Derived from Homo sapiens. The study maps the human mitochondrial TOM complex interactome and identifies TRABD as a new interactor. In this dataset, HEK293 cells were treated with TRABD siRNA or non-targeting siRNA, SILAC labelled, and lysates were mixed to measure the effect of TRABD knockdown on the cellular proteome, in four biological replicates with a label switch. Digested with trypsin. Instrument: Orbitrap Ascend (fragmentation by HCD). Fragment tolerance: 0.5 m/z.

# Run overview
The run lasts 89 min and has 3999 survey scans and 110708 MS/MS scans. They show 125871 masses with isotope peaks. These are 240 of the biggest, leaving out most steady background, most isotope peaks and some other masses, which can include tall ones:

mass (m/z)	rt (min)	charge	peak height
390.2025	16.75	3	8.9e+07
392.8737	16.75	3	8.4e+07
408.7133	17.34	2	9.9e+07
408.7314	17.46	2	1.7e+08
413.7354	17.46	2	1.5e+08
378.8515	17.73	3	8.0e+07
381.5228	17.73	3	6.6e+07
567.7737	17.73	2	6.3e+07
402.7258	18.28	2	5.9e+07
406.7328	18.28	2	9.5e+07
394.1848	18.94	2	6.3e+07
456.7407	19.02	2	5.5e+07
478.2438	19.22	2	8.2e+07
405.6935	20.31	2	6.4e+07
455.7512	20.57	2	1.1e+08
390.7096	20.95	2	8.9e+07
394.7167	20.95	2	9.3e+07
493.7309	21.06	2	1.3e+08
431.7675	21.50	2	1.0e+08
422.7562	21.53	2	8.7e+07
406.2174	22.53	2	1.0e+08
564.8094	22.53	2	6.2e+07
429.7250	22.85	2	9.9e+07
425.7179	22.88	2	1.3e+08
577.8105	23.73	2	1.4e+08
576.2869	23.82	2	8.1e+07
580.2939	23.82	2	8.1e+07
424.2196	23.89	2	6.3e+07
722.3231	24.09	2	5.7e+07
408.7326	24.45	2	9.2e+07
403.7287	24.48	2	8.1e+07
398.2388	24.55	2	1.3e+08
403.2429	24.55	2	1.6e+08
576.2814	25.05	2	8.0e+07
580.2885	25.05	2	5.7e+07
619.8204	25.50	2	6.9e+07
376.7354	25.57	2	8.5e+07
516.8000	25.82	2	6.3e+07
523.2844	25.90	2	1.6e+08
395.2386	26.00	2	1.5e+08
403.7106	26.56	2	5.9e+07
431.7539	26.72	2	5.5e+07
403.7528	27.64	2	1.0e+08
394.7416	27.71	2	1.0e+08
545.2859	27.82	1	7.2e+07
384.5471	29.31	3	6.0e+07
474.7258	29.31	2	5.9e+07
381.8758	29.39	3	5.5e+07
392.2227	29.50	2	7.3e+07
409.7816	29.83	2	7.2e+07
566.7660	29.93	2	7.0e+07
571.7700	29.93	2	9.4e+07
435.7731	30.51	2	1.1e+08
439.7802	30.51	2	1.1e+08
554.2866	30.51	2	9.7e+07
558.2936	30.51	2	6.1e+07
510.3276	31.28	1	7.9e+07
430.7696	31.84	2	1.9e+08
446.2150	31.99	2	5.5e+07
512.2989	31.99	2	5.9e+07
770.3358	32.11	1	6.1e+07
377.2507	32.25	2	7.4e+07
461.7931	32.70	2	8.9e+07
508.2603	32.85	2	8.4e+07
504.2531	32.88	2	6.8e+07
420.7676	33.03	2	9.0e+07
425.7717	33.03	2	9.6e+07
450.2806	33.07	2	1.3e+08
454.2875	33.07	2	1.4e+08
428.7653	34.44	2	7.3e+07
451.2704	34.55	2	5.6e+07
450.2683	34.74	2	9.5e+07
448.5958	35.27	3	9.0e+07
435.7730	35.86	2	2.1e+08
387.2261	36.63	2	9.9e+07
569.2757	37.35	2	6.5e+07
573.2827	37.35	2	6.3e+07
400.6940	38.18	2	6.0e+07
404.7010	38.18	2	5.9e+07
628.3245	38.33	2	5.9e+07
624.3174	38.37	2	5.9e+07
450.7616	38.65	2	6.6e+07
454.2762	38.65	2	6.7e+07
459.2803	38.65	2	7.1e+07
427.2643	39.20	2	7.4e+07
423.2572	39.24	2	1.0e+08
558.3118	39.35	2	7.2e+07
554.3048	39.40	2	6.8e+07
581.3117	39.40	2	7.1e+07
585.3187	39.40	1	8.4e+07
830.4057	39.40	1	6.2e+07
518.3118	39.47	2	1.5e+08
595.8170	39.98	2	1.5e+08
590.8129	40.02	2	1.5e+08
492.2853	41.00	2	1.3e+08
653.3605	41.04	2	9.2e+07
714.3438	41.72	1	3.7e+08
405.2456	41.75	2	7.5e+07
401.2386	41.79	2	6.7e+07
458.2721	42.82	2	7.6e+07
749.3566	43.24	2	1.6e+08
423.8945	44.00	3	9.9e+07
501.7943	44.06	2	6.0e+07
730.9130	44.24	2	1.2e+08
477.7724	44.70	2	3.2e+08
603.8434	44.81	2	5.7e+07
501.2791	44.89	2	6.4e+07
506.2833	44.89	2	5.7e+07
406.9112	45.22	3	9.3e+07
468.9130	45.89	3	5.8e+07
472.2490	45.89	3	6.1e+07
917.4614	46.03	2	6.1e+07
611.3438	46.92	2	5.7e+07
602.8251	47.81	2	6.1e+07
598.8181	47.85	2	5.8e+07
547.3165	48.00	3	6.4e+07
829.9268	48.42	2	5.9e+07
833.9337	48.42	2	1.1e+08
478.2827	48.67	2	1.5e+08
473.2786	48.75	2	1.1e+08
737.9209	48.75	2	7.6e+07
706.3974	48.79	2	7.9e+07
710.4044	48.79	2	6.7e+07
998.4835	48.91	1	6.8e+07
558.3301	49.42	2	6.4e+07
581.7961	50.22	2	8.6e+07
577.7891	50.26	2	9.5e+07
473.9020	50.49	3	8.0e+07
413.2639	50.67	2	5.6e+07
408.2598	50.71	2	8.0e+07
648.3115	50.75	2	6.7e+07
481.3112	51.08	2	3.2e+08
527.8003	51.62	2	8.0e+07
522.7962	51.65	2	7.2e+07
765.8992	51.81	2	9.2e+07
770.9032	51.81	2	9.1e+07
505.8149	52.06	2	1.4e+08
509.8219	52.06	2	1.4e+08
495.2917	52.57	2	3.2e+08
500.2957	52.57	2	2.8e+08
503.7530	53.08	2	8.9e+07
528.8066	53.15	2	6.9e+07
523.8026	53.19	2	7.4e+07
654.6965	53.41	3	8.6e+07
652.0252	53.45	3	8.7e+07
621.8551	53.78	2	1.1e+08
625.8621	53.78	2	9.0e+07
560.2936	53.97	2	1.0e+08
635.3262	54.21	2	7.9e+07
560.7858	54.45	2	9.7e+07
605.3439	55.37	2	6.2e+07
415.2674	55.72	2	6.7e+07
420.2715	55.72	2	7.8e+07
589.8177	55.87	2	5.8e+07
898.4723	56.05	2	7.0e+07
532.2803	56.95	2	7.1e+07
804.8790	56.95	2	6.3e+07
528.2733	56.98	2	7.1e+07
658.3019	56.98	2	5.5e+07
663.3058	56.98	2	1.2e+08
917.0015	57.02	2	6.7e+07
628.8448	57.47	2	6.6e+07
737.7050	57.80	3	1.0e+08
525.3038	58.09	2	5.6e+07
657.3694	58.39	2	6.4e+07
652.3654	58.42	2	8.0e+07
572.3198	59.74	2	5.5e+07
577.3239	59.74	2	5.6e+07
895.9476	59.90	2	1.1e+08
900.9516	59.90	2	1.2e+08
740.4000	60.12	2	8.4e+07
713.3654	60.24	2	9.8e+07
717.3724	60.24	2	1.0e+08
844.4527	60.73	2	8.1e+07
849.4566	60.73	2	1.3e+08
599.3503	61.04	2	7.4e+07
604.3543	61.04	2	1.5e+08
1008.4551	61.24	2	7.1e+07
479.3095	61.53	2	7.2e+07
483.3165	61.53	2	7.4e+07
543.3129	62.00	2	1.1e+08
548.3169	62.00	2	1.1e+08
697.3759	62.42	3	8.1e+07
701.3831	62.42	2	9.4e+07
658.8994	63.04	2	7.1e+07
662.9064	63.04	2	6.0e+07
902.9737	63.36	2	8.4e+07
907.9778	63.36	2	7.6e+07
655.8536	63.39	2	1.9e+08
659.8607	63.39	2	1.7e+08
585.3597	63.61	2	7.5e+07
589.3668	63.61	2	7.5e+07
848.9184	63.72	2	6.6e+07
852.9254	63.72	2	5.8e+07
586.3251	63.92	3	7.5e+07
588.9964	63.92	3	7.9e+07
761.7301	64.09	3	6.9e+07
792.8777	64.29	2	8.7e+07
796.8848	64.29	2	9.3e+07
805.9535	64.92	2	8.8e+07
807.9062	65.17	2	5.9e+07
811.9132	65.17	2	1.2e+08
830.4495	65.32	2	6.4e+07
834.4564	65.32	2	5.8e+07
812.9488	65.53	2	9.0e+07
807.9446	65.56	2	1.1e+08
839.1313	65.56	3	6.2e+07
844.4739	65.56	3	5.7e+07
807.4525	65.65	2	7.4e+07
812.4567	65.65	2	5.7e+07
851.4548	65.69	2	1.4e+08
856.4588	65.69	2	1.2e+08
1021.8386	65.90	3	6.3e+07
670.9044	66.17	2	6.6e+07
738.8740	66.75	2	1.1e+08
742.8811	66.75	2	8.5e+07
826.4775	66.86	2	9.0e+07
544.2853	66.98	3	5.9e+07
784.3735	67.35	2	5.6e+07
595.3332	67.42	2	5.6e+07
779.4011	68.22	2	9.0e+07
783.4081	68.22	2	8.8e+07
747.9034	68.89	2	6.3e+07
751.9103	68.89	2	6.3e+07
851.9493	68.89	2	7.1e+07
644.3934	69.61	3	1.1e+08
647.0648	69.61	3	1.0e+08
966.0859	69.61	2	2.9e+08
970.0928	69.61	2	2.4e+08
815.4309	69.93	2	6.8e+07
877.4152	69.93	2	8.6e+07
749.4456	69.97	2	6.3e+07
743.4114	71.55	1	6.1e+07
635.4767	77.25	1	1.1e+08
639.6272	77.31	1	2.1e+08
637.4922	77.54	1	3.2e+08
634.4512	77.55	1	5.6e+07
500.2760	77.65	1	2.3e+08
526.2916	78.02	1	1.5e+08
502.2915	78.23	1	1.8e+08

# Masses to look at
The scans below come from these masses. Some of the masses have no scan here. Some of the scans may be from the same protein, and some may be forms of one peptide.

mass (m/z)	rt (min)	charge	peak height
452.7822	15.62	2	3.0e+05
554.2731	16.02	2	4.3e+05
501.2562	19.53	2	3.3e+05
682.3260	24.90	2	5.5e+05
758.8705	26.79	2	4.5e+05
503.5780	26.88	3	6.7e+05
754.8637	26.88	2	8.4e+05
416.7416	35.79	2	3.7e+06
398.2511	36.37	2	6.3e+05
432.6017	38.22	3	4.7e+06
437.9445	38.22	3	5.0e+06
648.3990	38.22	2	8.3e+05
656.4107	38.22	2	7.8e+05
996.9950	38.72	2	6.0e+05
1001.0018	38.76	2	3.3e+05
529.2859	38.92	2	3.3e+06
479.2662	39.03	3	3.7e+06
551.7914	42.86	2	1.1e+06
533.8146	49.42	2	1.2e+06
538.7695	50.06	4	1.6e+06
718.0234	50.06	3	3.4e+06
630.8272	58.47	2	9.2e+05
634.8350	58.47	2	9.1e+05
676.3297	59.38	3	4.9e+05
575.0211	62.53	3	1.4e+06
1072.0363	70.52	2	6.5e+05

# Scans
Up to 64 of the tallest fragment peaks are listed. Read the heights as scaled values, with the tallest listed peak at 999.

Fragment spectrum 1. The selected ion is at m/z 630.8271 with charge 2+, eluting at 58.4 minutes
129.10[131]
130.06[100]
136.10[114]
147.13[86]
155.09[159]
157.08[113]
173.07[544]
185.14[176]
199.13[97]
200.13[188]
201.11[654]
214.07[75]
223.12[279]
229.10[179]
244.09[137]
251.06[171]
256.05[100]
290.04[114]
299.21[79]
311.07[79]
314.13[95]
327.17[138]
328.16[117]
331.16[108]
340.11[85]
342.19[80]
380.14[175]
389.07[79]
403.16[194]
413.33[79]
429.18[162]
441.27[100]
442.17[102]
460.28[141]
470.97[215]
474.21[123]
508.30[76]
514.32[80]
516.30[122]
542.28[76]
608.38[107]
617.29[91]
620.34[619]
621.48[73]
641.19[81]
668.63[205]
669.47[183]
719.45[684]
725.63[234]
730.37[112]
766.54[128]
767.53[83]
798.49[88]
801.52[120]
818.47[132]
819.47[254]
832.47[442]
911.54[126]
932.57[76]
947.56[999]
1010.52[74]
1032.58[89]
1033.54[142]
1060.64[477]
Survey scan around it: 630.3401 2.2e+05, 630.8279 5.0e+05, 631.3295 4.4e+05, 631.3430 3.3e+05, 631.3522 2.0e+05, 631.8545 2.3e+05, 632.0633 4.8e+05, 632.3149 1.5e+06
Top candidate: AEIDLVC(+57.02)ELAK 0.99
Source protein: Monofunctional C1-tetrahydrofolate synthase, mitochondrial (MTHFD1L, Q6UB35)
Peaks accounted for: 947.56 is y8, 719.45 is y6, 201.11 is b2, 620.34 is y5, 173.07 is a2, 1060.64 is y9, 832.47 is y7, 200.13 is y2-H2O, 429.18 is b4, 460.28 is y4, 129.10 is y1-H2O, 801.52 is b7, 331.16 is y3, 314.13 is b3, 147.13 is y1, 514.32 is a5, 542.28 is b5, 621.48 is y5 M+1

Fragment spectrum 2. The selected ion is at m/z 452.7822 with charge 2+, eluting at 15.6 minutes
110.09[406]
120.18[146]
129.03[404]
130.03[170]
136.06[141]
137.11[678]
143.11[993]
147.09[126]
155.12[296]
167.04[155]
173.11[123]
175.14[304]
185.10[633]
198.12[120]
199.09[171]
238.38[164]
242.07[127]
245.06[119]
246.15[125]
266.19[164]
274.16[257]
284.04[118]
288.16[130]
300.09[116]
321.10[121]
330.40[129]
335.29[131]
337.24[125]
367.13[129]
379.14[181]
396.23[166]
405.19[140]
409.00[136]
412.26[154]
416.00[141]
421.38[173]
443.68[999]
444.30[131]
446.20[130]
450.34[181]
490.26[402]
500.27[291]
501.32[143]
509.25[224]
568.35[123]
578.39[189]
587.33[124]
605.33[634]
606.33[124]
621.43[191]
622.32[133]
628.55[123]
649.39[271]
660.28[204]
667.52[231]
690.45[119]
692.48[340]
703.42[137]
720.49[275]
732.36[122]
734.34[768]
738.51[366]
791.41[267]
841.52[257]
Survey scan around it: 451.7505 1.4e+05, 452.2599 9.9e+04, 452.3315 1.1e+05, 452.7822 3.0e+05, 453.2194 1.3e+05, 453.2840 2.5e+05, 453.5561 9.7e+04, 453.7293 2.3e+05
Top candidate: R(+10.01)AVLQAAR(+10.01) 0.99
Source protein: Hypoxia up-regulated protein 1 (HYOU1, Q9Y4L1)
Peaks accounted for: 443.68 is precursor-H2O++, 185.10 is y1, 738.51 is y7, 720.49 is b7, 649.39 is b6, 667.52 is y6, 578.39 is b5, 450.34 is b4, 703.42 is b7-NH3, 337.24 is b3, 568.35 is y5

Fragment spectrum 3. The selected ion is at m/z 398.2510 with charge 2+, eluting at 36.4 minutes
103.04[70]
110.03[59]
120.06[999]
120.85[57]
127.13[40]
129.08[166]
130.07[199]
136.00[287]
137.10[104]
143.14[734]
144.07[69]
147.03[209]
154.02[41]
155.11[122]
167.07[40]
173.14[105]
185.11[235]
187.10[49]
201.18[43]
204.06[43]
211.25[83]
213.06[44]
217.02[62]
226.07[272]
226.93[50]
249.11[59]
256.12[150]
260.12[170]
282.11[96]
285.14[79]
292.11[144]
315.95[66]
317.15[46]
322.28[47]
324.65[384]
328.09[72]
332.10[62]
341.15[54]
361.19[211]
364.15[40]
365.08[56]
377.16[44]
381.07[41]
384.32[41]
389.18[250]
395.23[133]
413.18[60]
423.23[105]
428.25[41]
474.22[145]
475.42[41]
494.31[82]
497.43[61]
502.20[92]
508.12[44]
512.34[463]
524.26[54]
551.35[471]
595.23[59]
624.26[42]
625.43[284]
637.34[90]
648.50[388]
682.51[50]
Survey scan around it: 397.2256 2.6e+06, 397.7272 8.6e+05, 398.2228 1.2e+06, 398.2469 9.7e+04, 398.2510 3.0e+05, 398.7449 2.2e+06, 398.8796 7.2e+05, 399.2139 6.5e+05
Top candidate: IAVEVVR(+10.01) 0.50 / none of these 0.50
Source protein: Iron-sulfur cluster transfer protein NUBPL (NUBPL, Q8TB37), if the peptide is right
Peaks accounted for: 512.34 is y4, 389.18 is precursor-H2O++, 185.11 is y1 or b2, 256.12 is a3, 395.23 is b4-H2O, 494.31 is b5-H2O or y4-H2O, 413.18 is b4, 682.51 is y6

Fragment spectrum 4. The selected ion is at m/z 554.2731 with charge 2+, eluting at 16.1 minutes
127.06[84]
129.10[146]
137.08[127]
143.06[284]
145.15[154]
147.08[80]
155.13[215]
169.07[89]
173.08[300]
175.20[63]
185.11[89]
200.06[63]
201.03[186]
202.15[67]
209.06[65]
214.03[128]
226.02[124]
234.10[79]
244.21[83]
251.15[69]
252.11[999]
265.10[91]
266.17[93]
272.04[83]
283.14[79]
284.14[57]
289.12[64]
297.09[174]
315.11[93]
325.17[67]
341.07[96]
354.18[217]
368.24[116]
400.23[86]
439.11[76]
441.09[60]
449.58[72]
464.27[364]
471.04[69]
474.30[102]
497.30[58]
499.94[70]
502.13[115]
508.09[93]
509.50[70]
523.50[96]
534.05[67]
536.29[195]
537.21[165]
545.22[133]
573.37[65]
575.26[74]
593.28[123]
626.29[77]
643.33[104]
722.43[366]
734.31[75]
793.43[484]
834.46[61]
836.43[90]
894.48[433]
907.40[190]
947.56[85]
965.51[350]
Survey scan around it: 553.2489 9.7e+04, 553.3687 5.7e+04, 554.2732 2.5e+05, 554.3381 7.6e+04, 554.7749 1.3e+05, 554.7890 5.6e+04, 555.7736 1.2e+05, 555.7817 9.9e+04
Top candidate: AAATAEEPDPK(+8.01) 0.99
Source protein: Nucleosome assembly protein 1-like 4 (NAP1L4, Q99733)
Peaks accounted for: 252.11 is y2, 793.43 is y7, 894.48 is y8, 722.43 is y6, 464.27 is y4, 965.51 is y9, 143.06 is b2, 155.13 is y1, 297.09 is b4-H2O or y5++, 545.22 is precursor-H2O++, 214.03 is b3, 137.08 is y1-H2O, 593.28 is y5, 368.24 is b5-H2O, 315.11 is b4, 234.10 is y2-H2O, 626.29 is b7-H2O, 575.26 is y5-H2O, 497.30 is b6-H2O

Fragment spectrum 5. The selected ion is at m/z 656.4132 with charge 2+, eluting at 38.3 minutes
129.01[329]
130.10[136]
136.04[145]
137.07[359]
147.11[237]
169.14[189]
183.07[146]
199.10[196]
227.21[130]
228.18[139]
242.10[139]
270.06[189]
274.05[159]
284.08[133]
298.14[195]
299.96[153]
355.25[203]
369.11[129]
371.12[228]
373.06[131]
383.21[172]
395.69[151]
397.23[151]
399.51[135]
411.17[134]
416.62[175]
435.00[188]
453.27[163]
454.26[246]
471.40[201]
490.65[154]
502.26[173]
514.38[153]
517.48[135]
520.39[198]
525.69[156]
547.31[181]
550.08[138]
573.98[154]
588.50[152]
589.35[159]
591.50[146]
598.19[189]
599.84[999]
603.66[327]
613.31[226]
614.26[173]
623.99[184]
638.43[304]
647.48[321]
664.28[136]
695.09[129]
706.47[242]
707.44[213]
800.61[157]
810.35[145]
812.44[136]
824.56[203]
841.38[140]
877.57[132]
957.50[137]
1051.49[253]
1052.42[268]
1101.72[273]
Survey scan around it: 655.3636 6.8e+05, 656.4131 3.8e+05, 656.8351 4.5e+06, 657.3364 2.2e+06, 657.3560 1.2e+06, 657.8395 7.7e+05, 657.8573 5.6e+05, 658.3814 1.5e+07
Top candidate: LPATEK(+8.01)PVLLSK(+8.01) 0.99
Source protein: Hypoxia up-regulated protein 1 (HYOU1, Q9Y4L1)
Peaks accounted for: 599.84 is y11++, 137.07 is y1-H2O, 647.48 is precursor-H2O++, 1101.72 is y10, 355.25 is y3, 383.21 is b4, 800.61 is y7, 183.07 is a2, 242.10 is y2, 957.50 is b9, 664.28 is y6

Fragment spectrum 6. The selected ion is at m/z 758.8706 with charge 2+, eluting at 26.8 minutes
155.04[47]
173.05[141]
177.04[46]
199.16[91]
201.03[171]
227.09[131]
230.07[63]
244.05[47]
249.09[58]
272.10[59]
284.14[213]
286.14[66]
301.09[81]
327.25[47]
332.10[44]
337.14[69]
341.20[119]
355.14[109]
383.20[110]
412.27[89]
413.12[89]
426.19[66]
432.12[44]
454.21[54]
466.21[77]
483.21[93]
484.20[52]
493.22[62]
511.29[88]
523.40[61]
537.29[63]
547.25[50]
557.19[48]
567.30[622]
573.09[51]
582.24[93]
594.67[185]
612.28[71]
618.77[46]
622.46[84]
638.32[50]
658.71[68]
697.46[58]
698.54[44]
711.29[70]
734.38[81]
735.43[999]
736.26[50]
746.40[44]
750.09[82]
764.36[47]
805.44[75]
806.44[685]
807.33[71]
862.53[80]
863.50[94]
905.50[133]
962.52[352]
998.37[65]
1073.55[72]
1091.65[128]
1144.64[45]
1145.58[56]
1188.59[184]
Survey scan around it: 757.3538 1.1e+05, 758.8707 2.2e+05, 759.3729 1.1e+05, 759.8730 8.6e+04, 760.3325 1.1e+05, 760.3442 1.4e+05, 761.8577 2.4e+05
Top candidate: AEAGPEGVAPAPEGEK(+8.01) 0.99
Source protein: Hypoxia up-regulated protein 1 (HYOU1, Q9Y4L1)
Peaks accounted for: 735.43 is y7, 806.44 is y8, 567.30 is y5, 962.52 is y10, 284.14 is y2, 594.67 is y12++, 1188.59 is y12, 201.03 is b2, 173.05 is a2, 905.50 is y9, 1091.65 is y11, 341.20 is y3, 750.09 is precursor-H2O++, 301.09 is a4, 1073.55 is y11-H2O, 807.33 is y8 M+1, 612.28 is b7, 711.29 is b8, 426.19 is b5, 537.29 is b6-H2O, 272.10 is b3, 638.32 is y6, 736.26 is y7 M+1, 244.05 is a3, 155.04 is y1, 764.36 is b9-H2O

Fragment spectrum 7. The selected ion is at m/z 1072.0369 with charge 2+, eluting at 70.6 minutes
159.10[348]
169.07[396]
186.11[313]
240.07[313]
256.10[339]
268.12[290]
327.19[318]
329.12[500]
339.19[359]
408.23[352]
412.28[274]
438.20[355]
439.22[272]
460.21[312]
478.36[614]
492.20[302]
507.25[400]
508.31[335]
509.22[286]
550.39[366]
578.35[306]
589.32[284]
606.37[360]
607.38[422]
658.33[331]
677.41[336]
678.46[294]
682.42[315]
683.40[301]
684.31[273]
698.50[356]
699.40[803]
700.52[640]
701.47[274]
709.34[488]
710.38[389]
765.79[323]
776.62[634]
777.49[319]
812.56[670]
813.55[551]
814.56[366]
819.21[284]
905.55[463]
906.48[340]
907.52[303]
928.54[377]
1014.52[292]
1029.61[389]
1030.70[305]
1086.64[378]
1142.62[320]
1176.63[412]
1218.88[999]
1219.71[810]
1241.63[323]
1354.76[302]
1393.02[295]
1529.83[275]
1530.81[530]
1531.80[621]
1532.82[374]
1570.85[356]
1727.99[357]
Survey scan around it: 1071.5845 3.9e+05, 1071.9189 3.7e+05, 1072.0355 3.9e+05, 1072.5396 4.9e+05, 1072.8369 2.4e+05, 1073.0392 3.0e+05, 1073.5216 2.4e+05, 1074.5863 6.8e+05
Top candidate: NVDMLSELVQEYDEPILK(+8.01) 0.99
Source protein: Nucleosome assembly protein 1-like 4 (NAP1L4, Q99733)
Peaks accounted for: 478.36 is y4, 329.12 is b3, 607.38 is y5, 1570.85 is y13, 1241.63 is y10, 1142.62 is y9, 186.11 is a2, 460.21 is b4, 1354.76 is y11, 1014.52 is y8, 268.12 is y2, 589.32 is y5-H2O

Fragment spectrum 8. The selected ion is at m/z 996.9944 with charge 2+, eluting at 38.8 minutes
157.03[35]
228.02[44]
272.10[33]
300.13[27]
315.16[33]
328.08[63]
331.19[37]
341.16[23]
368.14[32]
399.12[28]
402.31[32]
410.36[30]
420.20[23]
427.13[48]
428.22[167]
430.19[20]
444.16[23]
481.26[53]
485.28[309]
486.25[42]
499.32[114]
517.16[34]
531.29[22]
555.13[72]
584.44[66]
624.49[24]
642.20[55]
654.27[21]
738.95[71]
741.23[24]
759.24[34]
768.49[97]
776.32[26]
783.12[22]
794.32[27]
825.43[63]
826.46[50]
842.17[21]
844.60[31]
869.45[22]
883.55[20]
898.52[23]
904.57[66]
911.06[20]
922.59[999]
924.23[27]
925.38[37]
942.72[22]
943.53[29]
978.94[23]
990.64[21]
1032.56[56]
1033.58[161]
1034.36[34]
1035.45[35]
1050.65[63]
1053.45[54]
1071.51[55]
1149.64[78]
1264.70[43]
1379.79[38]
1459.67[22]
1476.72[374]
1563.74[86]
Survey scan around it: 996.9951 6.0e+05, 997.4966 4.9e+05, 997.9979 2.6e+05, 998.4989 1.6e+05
Top candidate: ALSGTSPDDVQPGPSVGPPSK 0.99
Source protein: Nitric oxide synthase-interacting protein (NOSIP, Q9Y314)
Peaks accounted for: 922.59 is y10, 1476.72 is y15, 485.28 is y5, 428.22 is y4, 1033.58 is y11-NH3, 499.32 is b6-H2O, 768.49 is y8, 1563.74 is y16, 1149.64 is y12, 738.95 is y15++, 904.57 is y10-H2O, 584.44 is y6, 1050.65 is y11, 825.43 is y9, 1032.56 is y11-H2O, 1071.51 is b11, 1053.45 is b11-H2O, 1264.70 is y13, 486.25 is y5 M+1, 1379.79 is y14, 331.19 is y3, 925.38 is b10-H2O, 272.10 is b3, 402.31 is a5, 943.53 is b10, 1459.67 is y15-NH3, 654.27 is y7-NH3, 430.19 is b5

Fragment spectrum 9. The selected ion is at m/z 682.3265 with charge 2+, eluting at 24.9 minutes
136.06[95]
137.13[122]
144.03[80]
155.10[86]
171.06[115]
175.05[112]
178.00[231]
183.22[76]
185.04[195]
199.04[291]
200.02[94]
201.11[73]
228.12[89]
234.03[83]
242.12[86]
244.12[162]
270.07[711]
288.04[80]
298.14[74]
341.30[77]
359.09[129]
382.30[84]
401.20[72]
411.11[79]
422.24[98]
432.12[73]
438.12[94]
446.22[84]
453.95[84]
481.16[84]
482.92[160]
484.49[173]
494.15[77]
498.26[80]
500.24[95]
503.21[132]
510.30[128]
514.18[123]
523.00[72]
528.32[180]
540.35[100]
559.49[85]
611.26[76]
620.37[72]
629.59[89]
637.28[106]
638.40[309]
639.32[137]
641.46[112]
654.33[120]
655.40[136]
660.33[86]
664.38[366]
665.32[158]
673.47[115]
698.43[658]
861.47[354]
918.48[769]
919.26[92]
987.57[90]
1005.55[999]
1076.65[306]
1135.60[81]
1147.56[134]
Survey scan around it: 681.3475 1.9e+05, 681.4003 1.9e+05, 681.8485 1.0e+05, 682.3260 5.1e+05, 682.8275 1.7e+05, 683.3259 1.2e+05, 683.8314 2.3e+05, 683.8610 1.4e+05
Top candidate: DTAASGYGTQNIR(+10.01) 0.99
Source protein: Nitric oxide synthase-interacting protein (NOSIP, Q9Y314)
Peaks accounted for: 1005.55 is y9, 918.48 is y8, 270.07 is b3-H2O, 698.43 is y6, 861.47 is y7, 1076.65 is y10, 199.04 is b2-H2O, 185.04 is y1, 1147.56 is y11, 503.21 is b6, 359.09 is b4, 673.47 is precursor-H2O++, 641.46 is y5, 540.35 is y4, 136.06 is immonium Y, 446.22 is b5, 288.04 is b3, 298.14 is y2

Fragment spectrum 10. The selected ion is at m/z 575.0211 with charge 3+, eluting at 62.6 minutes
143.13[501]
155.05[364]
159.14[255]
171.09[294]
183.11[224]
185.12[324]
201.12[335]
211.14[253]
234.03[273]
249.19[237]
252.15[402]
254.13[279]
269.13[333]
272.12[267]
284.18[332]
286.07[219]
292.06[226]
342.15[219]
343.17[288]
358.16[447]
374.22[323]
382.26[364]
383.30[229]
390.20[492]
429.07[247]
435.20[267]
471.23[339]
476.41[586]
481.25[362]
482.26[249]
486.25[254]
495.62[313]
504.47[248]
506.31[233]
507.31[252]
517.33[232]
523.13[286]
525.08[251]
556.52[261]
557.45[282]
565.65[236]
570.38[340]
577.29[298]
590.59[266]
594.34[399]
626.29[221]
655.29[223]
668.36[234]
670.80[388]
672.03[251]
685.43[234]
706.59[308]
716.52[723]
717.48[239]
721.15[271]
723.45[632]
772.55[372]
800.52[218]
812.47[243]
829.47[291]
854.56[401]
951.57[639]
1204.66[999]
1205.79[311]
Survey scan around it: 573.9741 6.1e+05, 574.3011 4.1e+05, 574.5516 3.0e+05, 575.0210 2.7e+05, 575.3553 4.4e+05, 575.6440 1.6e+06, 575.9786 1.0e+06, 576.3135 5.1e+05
Top candidate: VAIVK(+8.01)PGVPMEIVLNK(+8.01) 0.99
Source protein: Hypoxia up-regulated protein 1 (HYOU1, Q9Y4L1)
Peaks accounted for: 1204.66 is y11, 951.57 is y8, 723.45 is y6, 476.41 is y8++, 143.13 is a2, 854.56 is y7, 594.34 is y5, 670.80 is y12++, 772.55 is b8, 155.05 is y1, 382.26 is y3, 481.25 is y4, 269.13 is y2, 284.18 is b3, 1205.79 is y11 M+1, 577.29 is y5-NH3, 171.09 is b2, 435.20 is b9++, 556.52 is b11-H2O++, 812.47 is y15++, 565.65 is b11++

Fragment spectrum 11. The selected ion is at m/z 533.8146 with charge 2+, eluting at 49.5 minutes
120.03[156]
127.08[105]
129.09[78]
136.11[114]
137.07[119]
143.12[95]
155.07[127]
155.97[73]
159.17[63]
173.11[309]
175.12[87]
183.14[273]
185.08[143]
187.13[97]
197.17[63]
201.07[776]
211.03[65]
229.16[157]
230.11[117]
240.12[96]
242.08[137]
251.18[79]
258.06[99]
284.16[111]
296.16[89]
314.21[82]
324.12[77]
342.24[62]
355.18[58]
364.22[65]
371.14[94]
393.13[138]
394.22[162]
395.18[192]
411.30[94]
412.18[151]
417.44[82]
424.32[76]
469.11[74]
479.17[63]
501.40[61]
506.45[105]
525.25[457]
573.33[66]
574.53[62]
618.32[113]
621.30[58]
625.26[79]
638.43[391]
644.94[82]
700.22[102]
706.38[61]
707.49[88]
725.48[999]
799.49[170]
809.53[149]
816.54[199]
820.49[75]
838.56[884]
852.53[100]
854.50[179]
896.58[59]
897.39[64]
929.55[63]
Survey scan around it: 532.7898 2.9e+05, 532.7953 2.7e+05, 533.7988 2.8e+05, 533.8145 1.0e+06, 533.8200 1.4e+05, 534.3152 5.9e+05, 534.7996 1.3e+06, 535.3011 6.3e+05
Top candidate: EVLSLLQEK(+8.01) 0.99
Source protein: Monofunctional C1-tetrahydrofolate synthase, mitochondrial (MTHFD1L, Q6UB35)
Peaks accounted for: 725.48 is y6, 838.56 is y7, 201.07 is a2, 638.43 is y5, 395.18 is y3-NH3, 394.22 is y3-H2O, 229.16 is b2, 412.18 is y3, 155.07 is y1, 137.07 is y1-H2O, 284.16 is y2, 314.21 is a3, 324.12 is b3-H2O, 820.49 is y7-H2O, 211.03 is b2-H2O, 342.24 is b3, 621.30 is y5-NH3

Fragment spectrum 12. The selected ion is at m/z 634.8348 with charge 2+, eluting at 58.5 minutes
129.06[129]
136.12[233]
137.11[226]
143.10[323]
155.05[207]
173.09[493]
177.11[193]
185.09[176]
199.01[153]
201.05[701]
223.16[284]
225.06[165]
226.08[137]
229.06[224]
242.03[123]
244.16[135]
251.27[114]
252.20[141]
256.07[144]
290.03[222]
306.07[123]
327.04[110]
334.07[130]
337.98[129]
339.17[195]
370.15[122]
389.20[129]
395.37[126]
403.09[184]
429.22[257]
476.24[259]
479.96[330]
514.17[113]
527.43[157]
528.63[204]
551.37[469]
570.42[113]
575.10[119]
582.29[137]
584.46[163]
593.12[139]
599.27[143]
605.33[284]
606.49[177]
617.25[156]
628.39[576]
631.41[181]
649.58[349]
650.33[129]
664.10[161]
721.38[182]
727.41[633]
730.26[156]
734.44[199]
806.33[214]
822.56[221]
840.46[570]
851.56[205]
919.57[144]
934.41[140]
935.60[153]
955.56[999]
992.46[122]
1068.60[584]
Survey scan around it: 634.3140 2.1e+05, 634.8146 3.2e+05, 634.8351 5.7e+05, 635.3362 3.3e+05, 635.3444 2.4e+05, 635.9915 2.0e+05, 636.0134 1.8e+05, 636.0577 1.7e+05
Relative to scan 1, this peptide measures about 8.02 Da heavier. The peaks in common include scan 1's b2 and b4. Moved by the same mass: that scan's y1 to 155.05, y3 to 339.17, y5 to 628.39, y6 to 727.41, y7 to 840.46.
Top candidate: AEIDLVC(+57.02)ELAK(+8.01) 0.99
Source protein: Monofunctional C1-tetrahydrofolate synthase, mitochondrial (MTHFD1L, Q6UB35)
Peaks accounted for: 955.56 is y8, 201.05 is b2, 727.41 is y6, 1068.60 is y9, 628.39 is y5, 840.46 is y7, 173.09 is a2, 429.22 is b4, 155.05 is y1, 339.17 is y3

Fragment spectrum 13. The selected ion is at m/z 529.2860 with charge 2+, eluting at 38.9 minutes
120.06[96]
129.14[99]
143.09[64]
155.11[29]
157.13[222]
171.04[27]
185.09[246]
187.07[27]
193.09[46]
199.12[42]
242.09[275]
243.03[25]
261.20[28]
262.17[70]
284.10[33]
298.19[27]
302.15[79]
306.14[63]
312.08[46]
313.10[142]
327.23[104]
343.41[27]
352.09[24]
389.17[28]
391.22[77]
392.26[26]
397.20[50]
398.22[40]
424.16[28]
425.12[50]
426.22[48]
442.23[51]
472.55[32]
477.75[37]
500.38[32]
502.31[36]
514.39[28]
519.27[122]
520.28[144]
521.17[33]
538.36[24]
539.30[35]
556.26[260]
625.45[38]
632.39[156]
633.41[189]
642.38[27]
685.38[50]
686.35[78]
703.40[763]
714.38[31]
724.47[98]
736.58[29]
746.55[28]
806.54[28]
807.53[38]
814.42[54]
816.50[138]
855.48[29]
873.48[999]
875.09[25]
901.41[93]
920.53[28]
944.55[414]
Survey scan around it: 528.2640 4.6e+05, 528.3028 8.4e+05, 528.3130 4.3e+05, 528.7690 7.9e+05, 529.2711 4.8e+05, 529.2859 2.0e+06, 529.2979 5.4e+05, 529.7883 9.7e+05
Top candidate: LAGLFNEQR(+10.01) 0.99
Source protein: Hypoxia up-regulated protein 1 (HYOU1, Q9Y4L1)
Peaks accounted for: 873.48 is y7, 703.40 is y5, 944.55 is y8, 242.09 is b3, 556.26 is y4, 185.09 is y1 or b2, 157.13 is a2, 520.28 is precursor-H2O++, 313.10 is y2, 816.50 is y6, 327.23 is a4, 120.06 is immonium F, 686.35 is y5-NH3, 442.23 is y3, 685.38 is y5-H2O, 425.12 is y3-NH3, 502.31 is b5, 539.30 is y4-NH3, 424.16 is y3-H2O, 538.36 is y4-H2O

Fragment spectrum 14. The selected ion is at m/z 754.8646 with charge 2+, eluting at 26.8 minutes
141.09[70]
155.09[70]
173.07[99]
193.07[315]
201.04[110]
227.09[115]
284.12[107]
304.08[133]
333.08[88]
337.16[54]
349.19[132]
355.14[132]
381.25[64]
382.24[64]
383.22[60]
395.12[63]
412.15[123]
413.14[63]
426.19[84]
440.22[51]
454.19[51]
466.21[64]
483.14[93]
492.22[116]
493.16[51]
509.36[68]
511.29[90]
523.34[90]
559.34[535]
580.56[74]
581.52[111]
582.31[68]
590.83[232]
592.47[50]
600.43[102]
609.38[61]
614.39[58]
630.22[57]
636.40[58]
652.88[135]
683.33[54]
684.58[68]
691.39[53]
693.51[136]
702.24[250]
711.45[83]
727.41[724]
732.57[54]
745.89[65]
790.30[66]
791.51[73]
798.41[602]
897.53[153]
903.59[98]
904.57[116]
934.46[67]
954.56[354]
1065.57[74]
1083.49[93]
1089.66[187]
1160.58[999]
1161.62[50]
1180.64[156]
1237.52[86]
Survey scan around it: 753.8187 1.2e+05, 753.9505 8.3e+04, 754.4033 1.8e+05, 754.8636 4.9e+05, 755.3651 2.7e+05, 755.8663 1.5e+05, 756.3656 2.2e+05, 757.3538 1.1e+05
Relative to scan 6, the neutral mass is about 8.01 Da lighter. The peaks in common include scan 6's b2, b5 and b8. Shifted by that mass: scan 6's y3 to 333.08, y5 to 559.34, y6 to 630.22, y7 to 727.41, y8 to 798.41.
Top candidate: AEAGPEGVAPAPEGEK 0.99
Source protein: Hypoxia up-regulated protein 1 (HYOU1, Q9Y4L1)
Peaks accounted for: 727.41 is y7, 798.41 is y8, 559.34 is y5, 954.56 is y10, 590.83 is y12++, 1180.64 is y12, 897.53 is y9, 201.04 is b2, 173.07 is a2, 1083.49 is y11, 333.08 is y3, 1237.52 is y13, 426.19 is b5, 711.45 is b8, 1065.57 is y11-H2O, 745.89 is precursor-H2O++, 630.22 is y6, 683.33 is a8

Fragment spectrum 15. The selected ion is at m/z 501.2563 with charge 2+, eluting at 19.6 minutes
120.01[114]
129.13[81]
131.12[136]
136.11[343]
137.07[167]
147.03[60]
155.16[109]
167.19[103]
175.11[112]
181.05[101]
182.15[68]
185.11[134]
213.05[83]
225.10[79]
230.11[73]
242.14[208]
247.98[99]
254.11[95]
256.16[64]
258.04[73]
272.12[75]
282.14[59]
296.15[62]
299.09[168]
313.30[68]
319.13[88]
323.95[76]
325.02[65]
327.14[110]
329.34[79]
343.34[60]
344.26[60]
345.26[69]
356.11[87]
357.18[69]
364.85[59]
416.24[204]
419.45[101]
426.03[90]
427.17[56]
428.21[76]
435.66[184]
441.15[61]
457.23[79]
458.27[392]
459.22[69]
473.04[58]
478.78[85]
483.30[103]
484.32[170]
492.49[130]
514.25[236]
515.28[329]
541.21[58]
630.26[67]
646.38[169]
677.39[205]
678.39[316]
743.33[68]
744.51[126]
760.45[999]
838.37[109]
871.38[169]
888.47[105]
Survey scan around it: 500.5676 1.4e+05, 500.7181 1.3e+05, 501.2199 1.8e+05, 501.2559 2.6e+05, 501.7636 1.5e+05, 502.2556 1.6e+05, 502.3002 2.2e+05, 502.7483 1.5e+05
Top candidate: IQNMVSSGR(+10.01) 0.99
Source protein: Monofunctional C1-tetrahydrofolate synthase, mitochondrial (MTHFD1L, Q6UB35)
Peaks accounted for: 760.45 is y7, 515.28 is y5, 242.14 is y2 or b2, 416.24 is y4, 646.38 is y6, 871.38 is y8-NH3, 185.11 is y1, 492.49 is precursor-H2O++, 888.47 is y8, 167.19 is y1-H2O, 356.11 is b3, 329.34 is y3

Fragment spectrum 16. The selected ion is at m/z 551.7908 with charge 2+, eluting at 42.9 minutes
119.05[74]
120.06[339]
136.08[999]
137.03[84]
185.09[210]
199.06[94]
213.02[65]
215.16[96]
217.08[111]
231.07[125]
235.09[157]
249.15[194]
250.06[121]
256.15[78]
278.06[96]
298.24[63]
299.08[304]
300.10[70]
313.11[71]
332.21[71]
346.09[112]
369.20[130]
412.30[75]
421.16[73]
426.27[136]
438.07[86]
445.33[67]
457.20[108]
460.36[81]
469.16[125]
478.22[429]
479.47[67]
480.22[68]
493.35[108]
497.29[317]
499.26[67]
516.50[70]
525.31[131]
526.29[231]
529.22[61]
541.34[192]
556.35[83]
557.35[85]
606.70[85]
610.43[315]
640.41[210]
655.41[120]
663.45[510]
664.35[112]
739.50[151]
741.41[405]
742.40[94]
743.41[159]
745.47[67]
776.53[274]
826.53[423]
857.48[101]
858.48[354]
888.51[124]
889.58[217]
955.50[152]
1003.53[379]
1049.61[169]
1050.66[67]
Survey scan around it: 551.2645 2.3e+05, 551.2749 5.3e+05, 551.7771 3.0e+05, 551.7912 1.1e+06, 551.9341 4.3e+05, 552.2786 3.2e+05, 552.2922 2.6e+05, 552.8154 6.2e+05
Top candidate: EFSEIQLAR(+10.01) 0.98
Source protein: Monofunctional C1-tetrahydrofolate synthase, mitochondrial (MTHFD1L, Q6UB35)
Peaks accounted for: 826.53 is y7, 120.06 is immonium F, 497.29 is y4, 610.43 is y5, 185.09 is y1, 249.15 is a2, 739.50 is y6, 369.20 is y3, 346.09 is b3-H2O, 493.35 is b4, 256.15 is y2, 480.22 is y4-NH3

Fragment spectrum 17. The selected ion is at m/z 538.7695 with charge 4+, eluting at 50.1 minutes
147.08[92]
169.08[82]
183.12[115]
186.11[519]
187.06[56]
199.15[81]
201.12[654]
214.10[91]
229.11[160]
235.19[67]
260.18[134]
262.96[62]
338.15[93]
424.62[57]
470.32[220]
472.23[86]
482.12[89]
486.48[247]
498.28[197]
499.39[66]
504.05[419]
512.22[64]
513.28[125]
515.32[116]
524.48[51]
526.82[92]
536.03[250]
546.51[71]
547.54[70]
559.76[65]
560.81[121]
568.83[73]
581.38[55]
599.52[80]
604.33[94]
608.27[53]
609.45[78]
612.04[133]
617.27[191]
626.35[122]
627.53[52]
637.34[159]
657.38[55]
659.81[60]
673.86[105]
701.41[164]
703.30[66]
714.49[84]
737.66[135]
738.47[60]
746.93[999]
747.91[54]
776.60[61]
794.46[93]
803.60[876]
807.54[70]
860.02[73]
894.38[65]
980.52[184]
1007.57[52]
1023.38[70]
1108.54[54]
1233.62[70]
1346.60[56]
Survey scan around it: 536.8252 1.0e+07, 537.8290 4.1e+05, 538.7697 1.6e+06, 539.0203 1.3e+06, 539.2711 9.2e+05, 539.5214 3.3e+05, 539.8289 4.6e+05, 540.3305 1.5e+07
Top candidate: NVDM(+15.99)LSELVQEYDEPILK picked at isotope +1 0.99
Source protein: Nucleosome assembly protein 1-like 4 (NAP1L4, Q99733)
Peaks accounted for: 186.11 is a2, 504.05 is y8++, 470.32 is y4, 617.27 is y10++, 260.18 is y2, 673.86 is y11++, 147.08 is y1, 214.10 is b2, 714.49 is y6, 599.52 is y5, 1233.62 is y10, 1346.60 is y11, 581.38 is y5-H2O

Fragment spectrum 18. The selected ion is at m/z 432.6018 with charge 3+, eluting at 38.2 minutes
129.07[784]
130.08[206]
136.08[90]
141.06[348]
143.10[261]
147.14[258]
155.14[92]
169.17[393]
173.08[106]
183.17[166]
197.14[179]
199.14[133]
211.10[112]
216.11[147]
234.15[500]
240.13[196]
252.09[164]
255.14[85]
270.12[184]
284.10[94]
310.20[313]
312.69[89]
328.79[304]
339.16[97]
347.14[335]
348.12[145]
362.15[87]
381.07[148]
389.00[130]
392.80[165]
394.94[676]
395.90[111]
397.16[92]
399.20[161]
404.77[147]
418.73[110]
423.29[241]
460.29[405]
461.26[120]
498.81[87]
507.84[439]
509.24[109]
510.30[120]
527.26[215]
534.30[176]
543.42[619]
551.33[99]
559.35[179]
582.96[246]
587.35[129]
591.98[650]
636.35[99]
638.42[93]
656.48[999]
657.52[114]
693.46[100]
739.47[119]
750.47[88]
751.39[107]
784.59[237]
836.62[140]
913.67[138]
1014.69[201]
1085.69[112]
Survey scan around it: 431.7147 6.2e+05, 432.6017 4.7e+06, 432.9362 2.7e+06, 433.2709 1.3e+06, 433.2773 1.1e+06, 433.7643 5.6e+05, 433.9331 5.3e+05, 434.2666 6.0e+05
Compared with scan 5, this peptide measures about 16.03 Da lighter. Shifted by that mass, divided by the ion's charge: that scan's y7 to 784.59, y10 to 1085.69, y11++ to 591.98.
Top candidate: LPATEKPVLLSK 0.99
Source protein: Hypoxia up-regulated protein 1 (HYOU1, Q9Y4L1)
Peaks accounted for: 656.48 is y6, 129.07 is y1-H2O, 394.94 is y11+++, 591.98 is y11++, 543.42 is y10++, 234.15 is y2, 507.84 is y9++, 460.29 is y4, 347.14 is y3, 328.79 is y6++, 147.14 is y1, 784.59 is y7, 1014.69 is y9, 559.35 is y5, 183.17 is a2, 392.80 is y7++, 216.11 is y2-H2O, 836.62 is b8, 913.67 is y8, 461.26 is y4 M+1, 657.52 is y6 M+1, 1085.69 is y10, 211.10 is b2, 418.73 is b8++, 339.16 is y9+++

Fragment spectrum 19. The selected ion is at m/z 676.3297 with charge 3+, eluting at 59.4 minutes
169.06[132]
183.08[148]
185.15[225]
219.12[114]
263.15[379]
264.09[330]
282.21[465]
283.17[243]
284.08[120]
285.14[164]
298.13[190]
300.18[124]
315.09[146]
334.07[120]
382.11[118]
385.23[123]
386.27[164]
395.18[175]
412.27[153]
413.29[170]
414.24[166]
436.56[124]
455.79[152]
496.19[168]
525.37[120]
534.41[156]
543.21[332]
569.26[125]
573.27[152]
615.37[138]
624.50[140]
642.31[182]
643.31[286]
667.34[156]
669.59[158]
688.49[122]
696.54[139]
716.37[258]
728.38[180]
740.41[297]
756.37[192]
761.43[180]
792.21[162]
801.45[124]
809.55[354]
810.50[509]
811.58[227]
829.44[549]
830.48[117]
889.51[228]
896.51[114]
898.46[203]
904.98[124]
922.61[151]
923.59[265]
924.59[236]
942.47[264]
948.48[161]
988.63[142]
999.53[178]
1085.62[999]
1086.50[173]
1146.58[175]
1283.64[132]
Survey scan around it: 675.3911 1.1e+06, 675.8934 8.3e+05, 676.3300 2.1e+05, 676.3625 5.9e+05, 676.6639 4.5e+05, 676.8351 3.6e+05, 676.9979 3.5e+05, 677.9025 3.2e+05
Top candidate: MSDLTPVHFTPLDSSVDR(+10.01) 0.99
Source protein: Nitric oxide synthase-interacting protein (NOSIP, Q9Y314)
Peaks accounted for: 282.21 is y2-H2O, 740.41 is y13++, 185.15 is y1, 898.46 is y8, 642.31 is y11++, 999.53 is y9, 1146.58 is y10, 948.48 is y17++, 573.27 is y5, 1283.64 is y11, 904.98 is y16++, 300.18 is y2, 801.45 is y7, 688.49 is y6, 334.07 is b3, 382.11 is y3-NH3, 219.12 is b2

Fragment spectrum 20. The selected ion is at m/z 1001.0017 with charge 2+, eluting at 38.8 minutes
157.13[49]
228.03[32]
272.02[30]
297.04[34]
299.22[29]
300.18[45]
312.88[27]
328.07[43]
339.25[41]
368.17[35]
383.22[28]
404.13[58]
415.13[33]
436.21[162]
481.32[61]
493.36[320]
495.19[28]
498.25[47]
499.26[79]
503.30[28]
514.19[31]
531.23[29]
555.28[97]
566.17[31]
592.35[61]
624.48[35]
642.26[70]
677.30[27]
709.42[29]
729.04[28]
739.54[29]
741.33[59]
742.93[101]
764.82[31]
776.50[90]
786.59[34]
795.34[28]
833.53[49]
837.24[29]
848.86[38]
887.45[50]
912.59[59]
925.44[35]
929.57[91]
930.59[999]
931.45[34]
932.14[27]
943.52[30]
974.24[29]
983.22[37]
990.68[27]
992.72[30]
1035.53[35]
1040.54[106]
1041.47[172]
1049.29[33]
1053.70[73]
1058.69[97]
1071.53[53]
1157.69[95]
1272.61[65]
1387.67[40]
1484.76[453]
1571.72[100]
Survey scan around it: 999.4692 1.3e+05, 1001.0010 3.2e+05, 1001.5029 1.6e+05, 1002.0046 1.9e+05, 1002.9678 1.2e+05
Against scan 8, the neutral mass is about 8.01 Da heavier. Shared peaks include that scan's b10 and b11. Moved by the same mass: scan 8's y3 to 339.25, y4 to 436.21, y5 to 493.36, y6 to 592.35, y8 to 776.50.
Top candidate: ALSGTSPDDVQPGPSVGPPSK(+8.01) 0.99
Source protein: Nitric oxide synthase-interacting protein (NOSIP, Q9Y314)
Peaks accounted for: 930.59 is y10, 1484.76 is y15, 493.36 is y5, 1041.47 is y11-NH3, 436.21 is y4, 1040.54 is y11-H2O, 742.93 is y15++, 1571.72 is y16, 1058.69 is y11, 1157.69 is y12, 776.50 is y8, 499.26 is b6-H2O, 1272.61 is y13, 592.35 is y6, 912.59 is y10-H2O, 1071.53 is b11, 833.53 is y9, 157.13 is a2, 339.25 is y3, 1387.67 is y14, 925.44 is b10-H2O, 931.45 is y10 M+1, 786.59 is y16++, 943.52 is b10

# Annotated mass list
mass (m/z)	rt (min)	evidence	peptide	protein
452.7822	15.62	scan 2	R(+10.01)AVLQAAR(+10.01)	HYOU1
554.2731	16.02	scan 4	AAATAEEPDPK(+8.01)	NAP1L4
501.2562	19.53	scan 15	IQNMVSSGR(+10.01)	MTHFD1L
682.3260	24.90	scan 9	DTAASGYGTQNIR(+10.01)	NOSIP
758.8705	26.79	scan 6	AEAGPEGVAPAPEGEK(+8.01)	HYOU1
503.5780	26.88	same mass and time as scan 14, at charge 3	AEAGPEGVAPAPEGEK	HYOU1
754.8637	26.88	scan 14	AEAGPEGVAPAPEGEK	HYOU1
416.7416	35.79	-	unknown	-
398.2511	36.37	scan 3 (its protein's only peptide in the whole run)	IAVEVVR(+10.01) (uncertain)	NUBPL, if the peptide is right (rests on one peptide)
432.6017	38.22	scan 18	LPATEKPVLLSK	HYOU1
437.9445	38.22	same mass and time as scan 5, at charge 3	LPATEK(+8.01)PVLLSK(+8.01)	HYOU1
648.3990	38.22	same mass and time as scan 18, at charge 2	LPATEKPVLLSK	HYOU1
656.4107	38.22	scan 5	LPATEK(+8.01)PVLLSK(+8.01)	HYOU1
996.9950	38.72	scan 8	ALSGTSPDDVQPGPSVGPPSK	NOSIP
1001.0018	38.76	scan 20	ALSGTSPDDVQPGPSVGPPSK(+8.01)	NOSIP
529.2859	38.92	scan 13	LAGLFNEQR(+10.01)	HYOU1
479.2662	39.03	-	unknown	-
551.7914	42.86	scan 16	EFSEIQLAR(+10.01)	MTHFD1L
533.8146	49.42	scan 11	EVLSLLQEK(+8.01)	MTHFD1L
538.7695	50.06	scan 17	NVDM(+15.99)LSELVQEYDEPILK picked at isotope +1	NAP1L4
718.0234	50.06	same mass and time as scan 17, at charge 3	NVDM(+15.99)LSELVQEYDEPILK picked at isotope +1	NAP1L4
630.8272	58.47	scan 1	AEIDLVC(+57.02)ELAK	MTHFD1L
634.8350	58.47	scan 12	AEIDLVC(+57.02)ELAK(+8.01)	MTHFD1L
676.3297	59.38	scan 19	MSDLTPVHFTPLDSSVDR(+10.01)	NOSIP
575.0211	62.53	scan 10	VAIVK(+8.01)PGVPMEIVLNK(+8.01)	HYOU1
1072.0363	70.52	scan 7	NVDMLSELVQEYDEPILK(+8.01)	NAP1L4

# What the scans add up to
- Scans 1, 11, 12, 15 and 16: 4 peptides of Monofunctional C1-tetrahydrofolate synthase, mitochondrial (MTHFD1L, Q6UB35). These scans cover residues 84-92, 327-335, 531-539 and 808-818 of its 978 residues.
- Scans 2, 5, 6, 10, 13, 14 and 18: 5 peptides of Hypoxia up-regulated protein 1 (HYOU1, Q9Y4L1). These scans cover residues 47-62, 186-193, 283-291, 670-685 and 878-889 of its 999 residues.
- Scans 4, 7 and 17: 2 peptides of Nucleosome assembly protein 1-like 4 (NAP1L4, Q99733). These scans cover residues 147-157 and 169-186 of its 375 residues.
- Scans 8, 9, 19 and 20: 3 peptides of Nitric oxide synthase-interacting protein (NOSIP, Q9Y314). These scans cover residues 22-34, 133-153 and 194-211 of its 301 residues.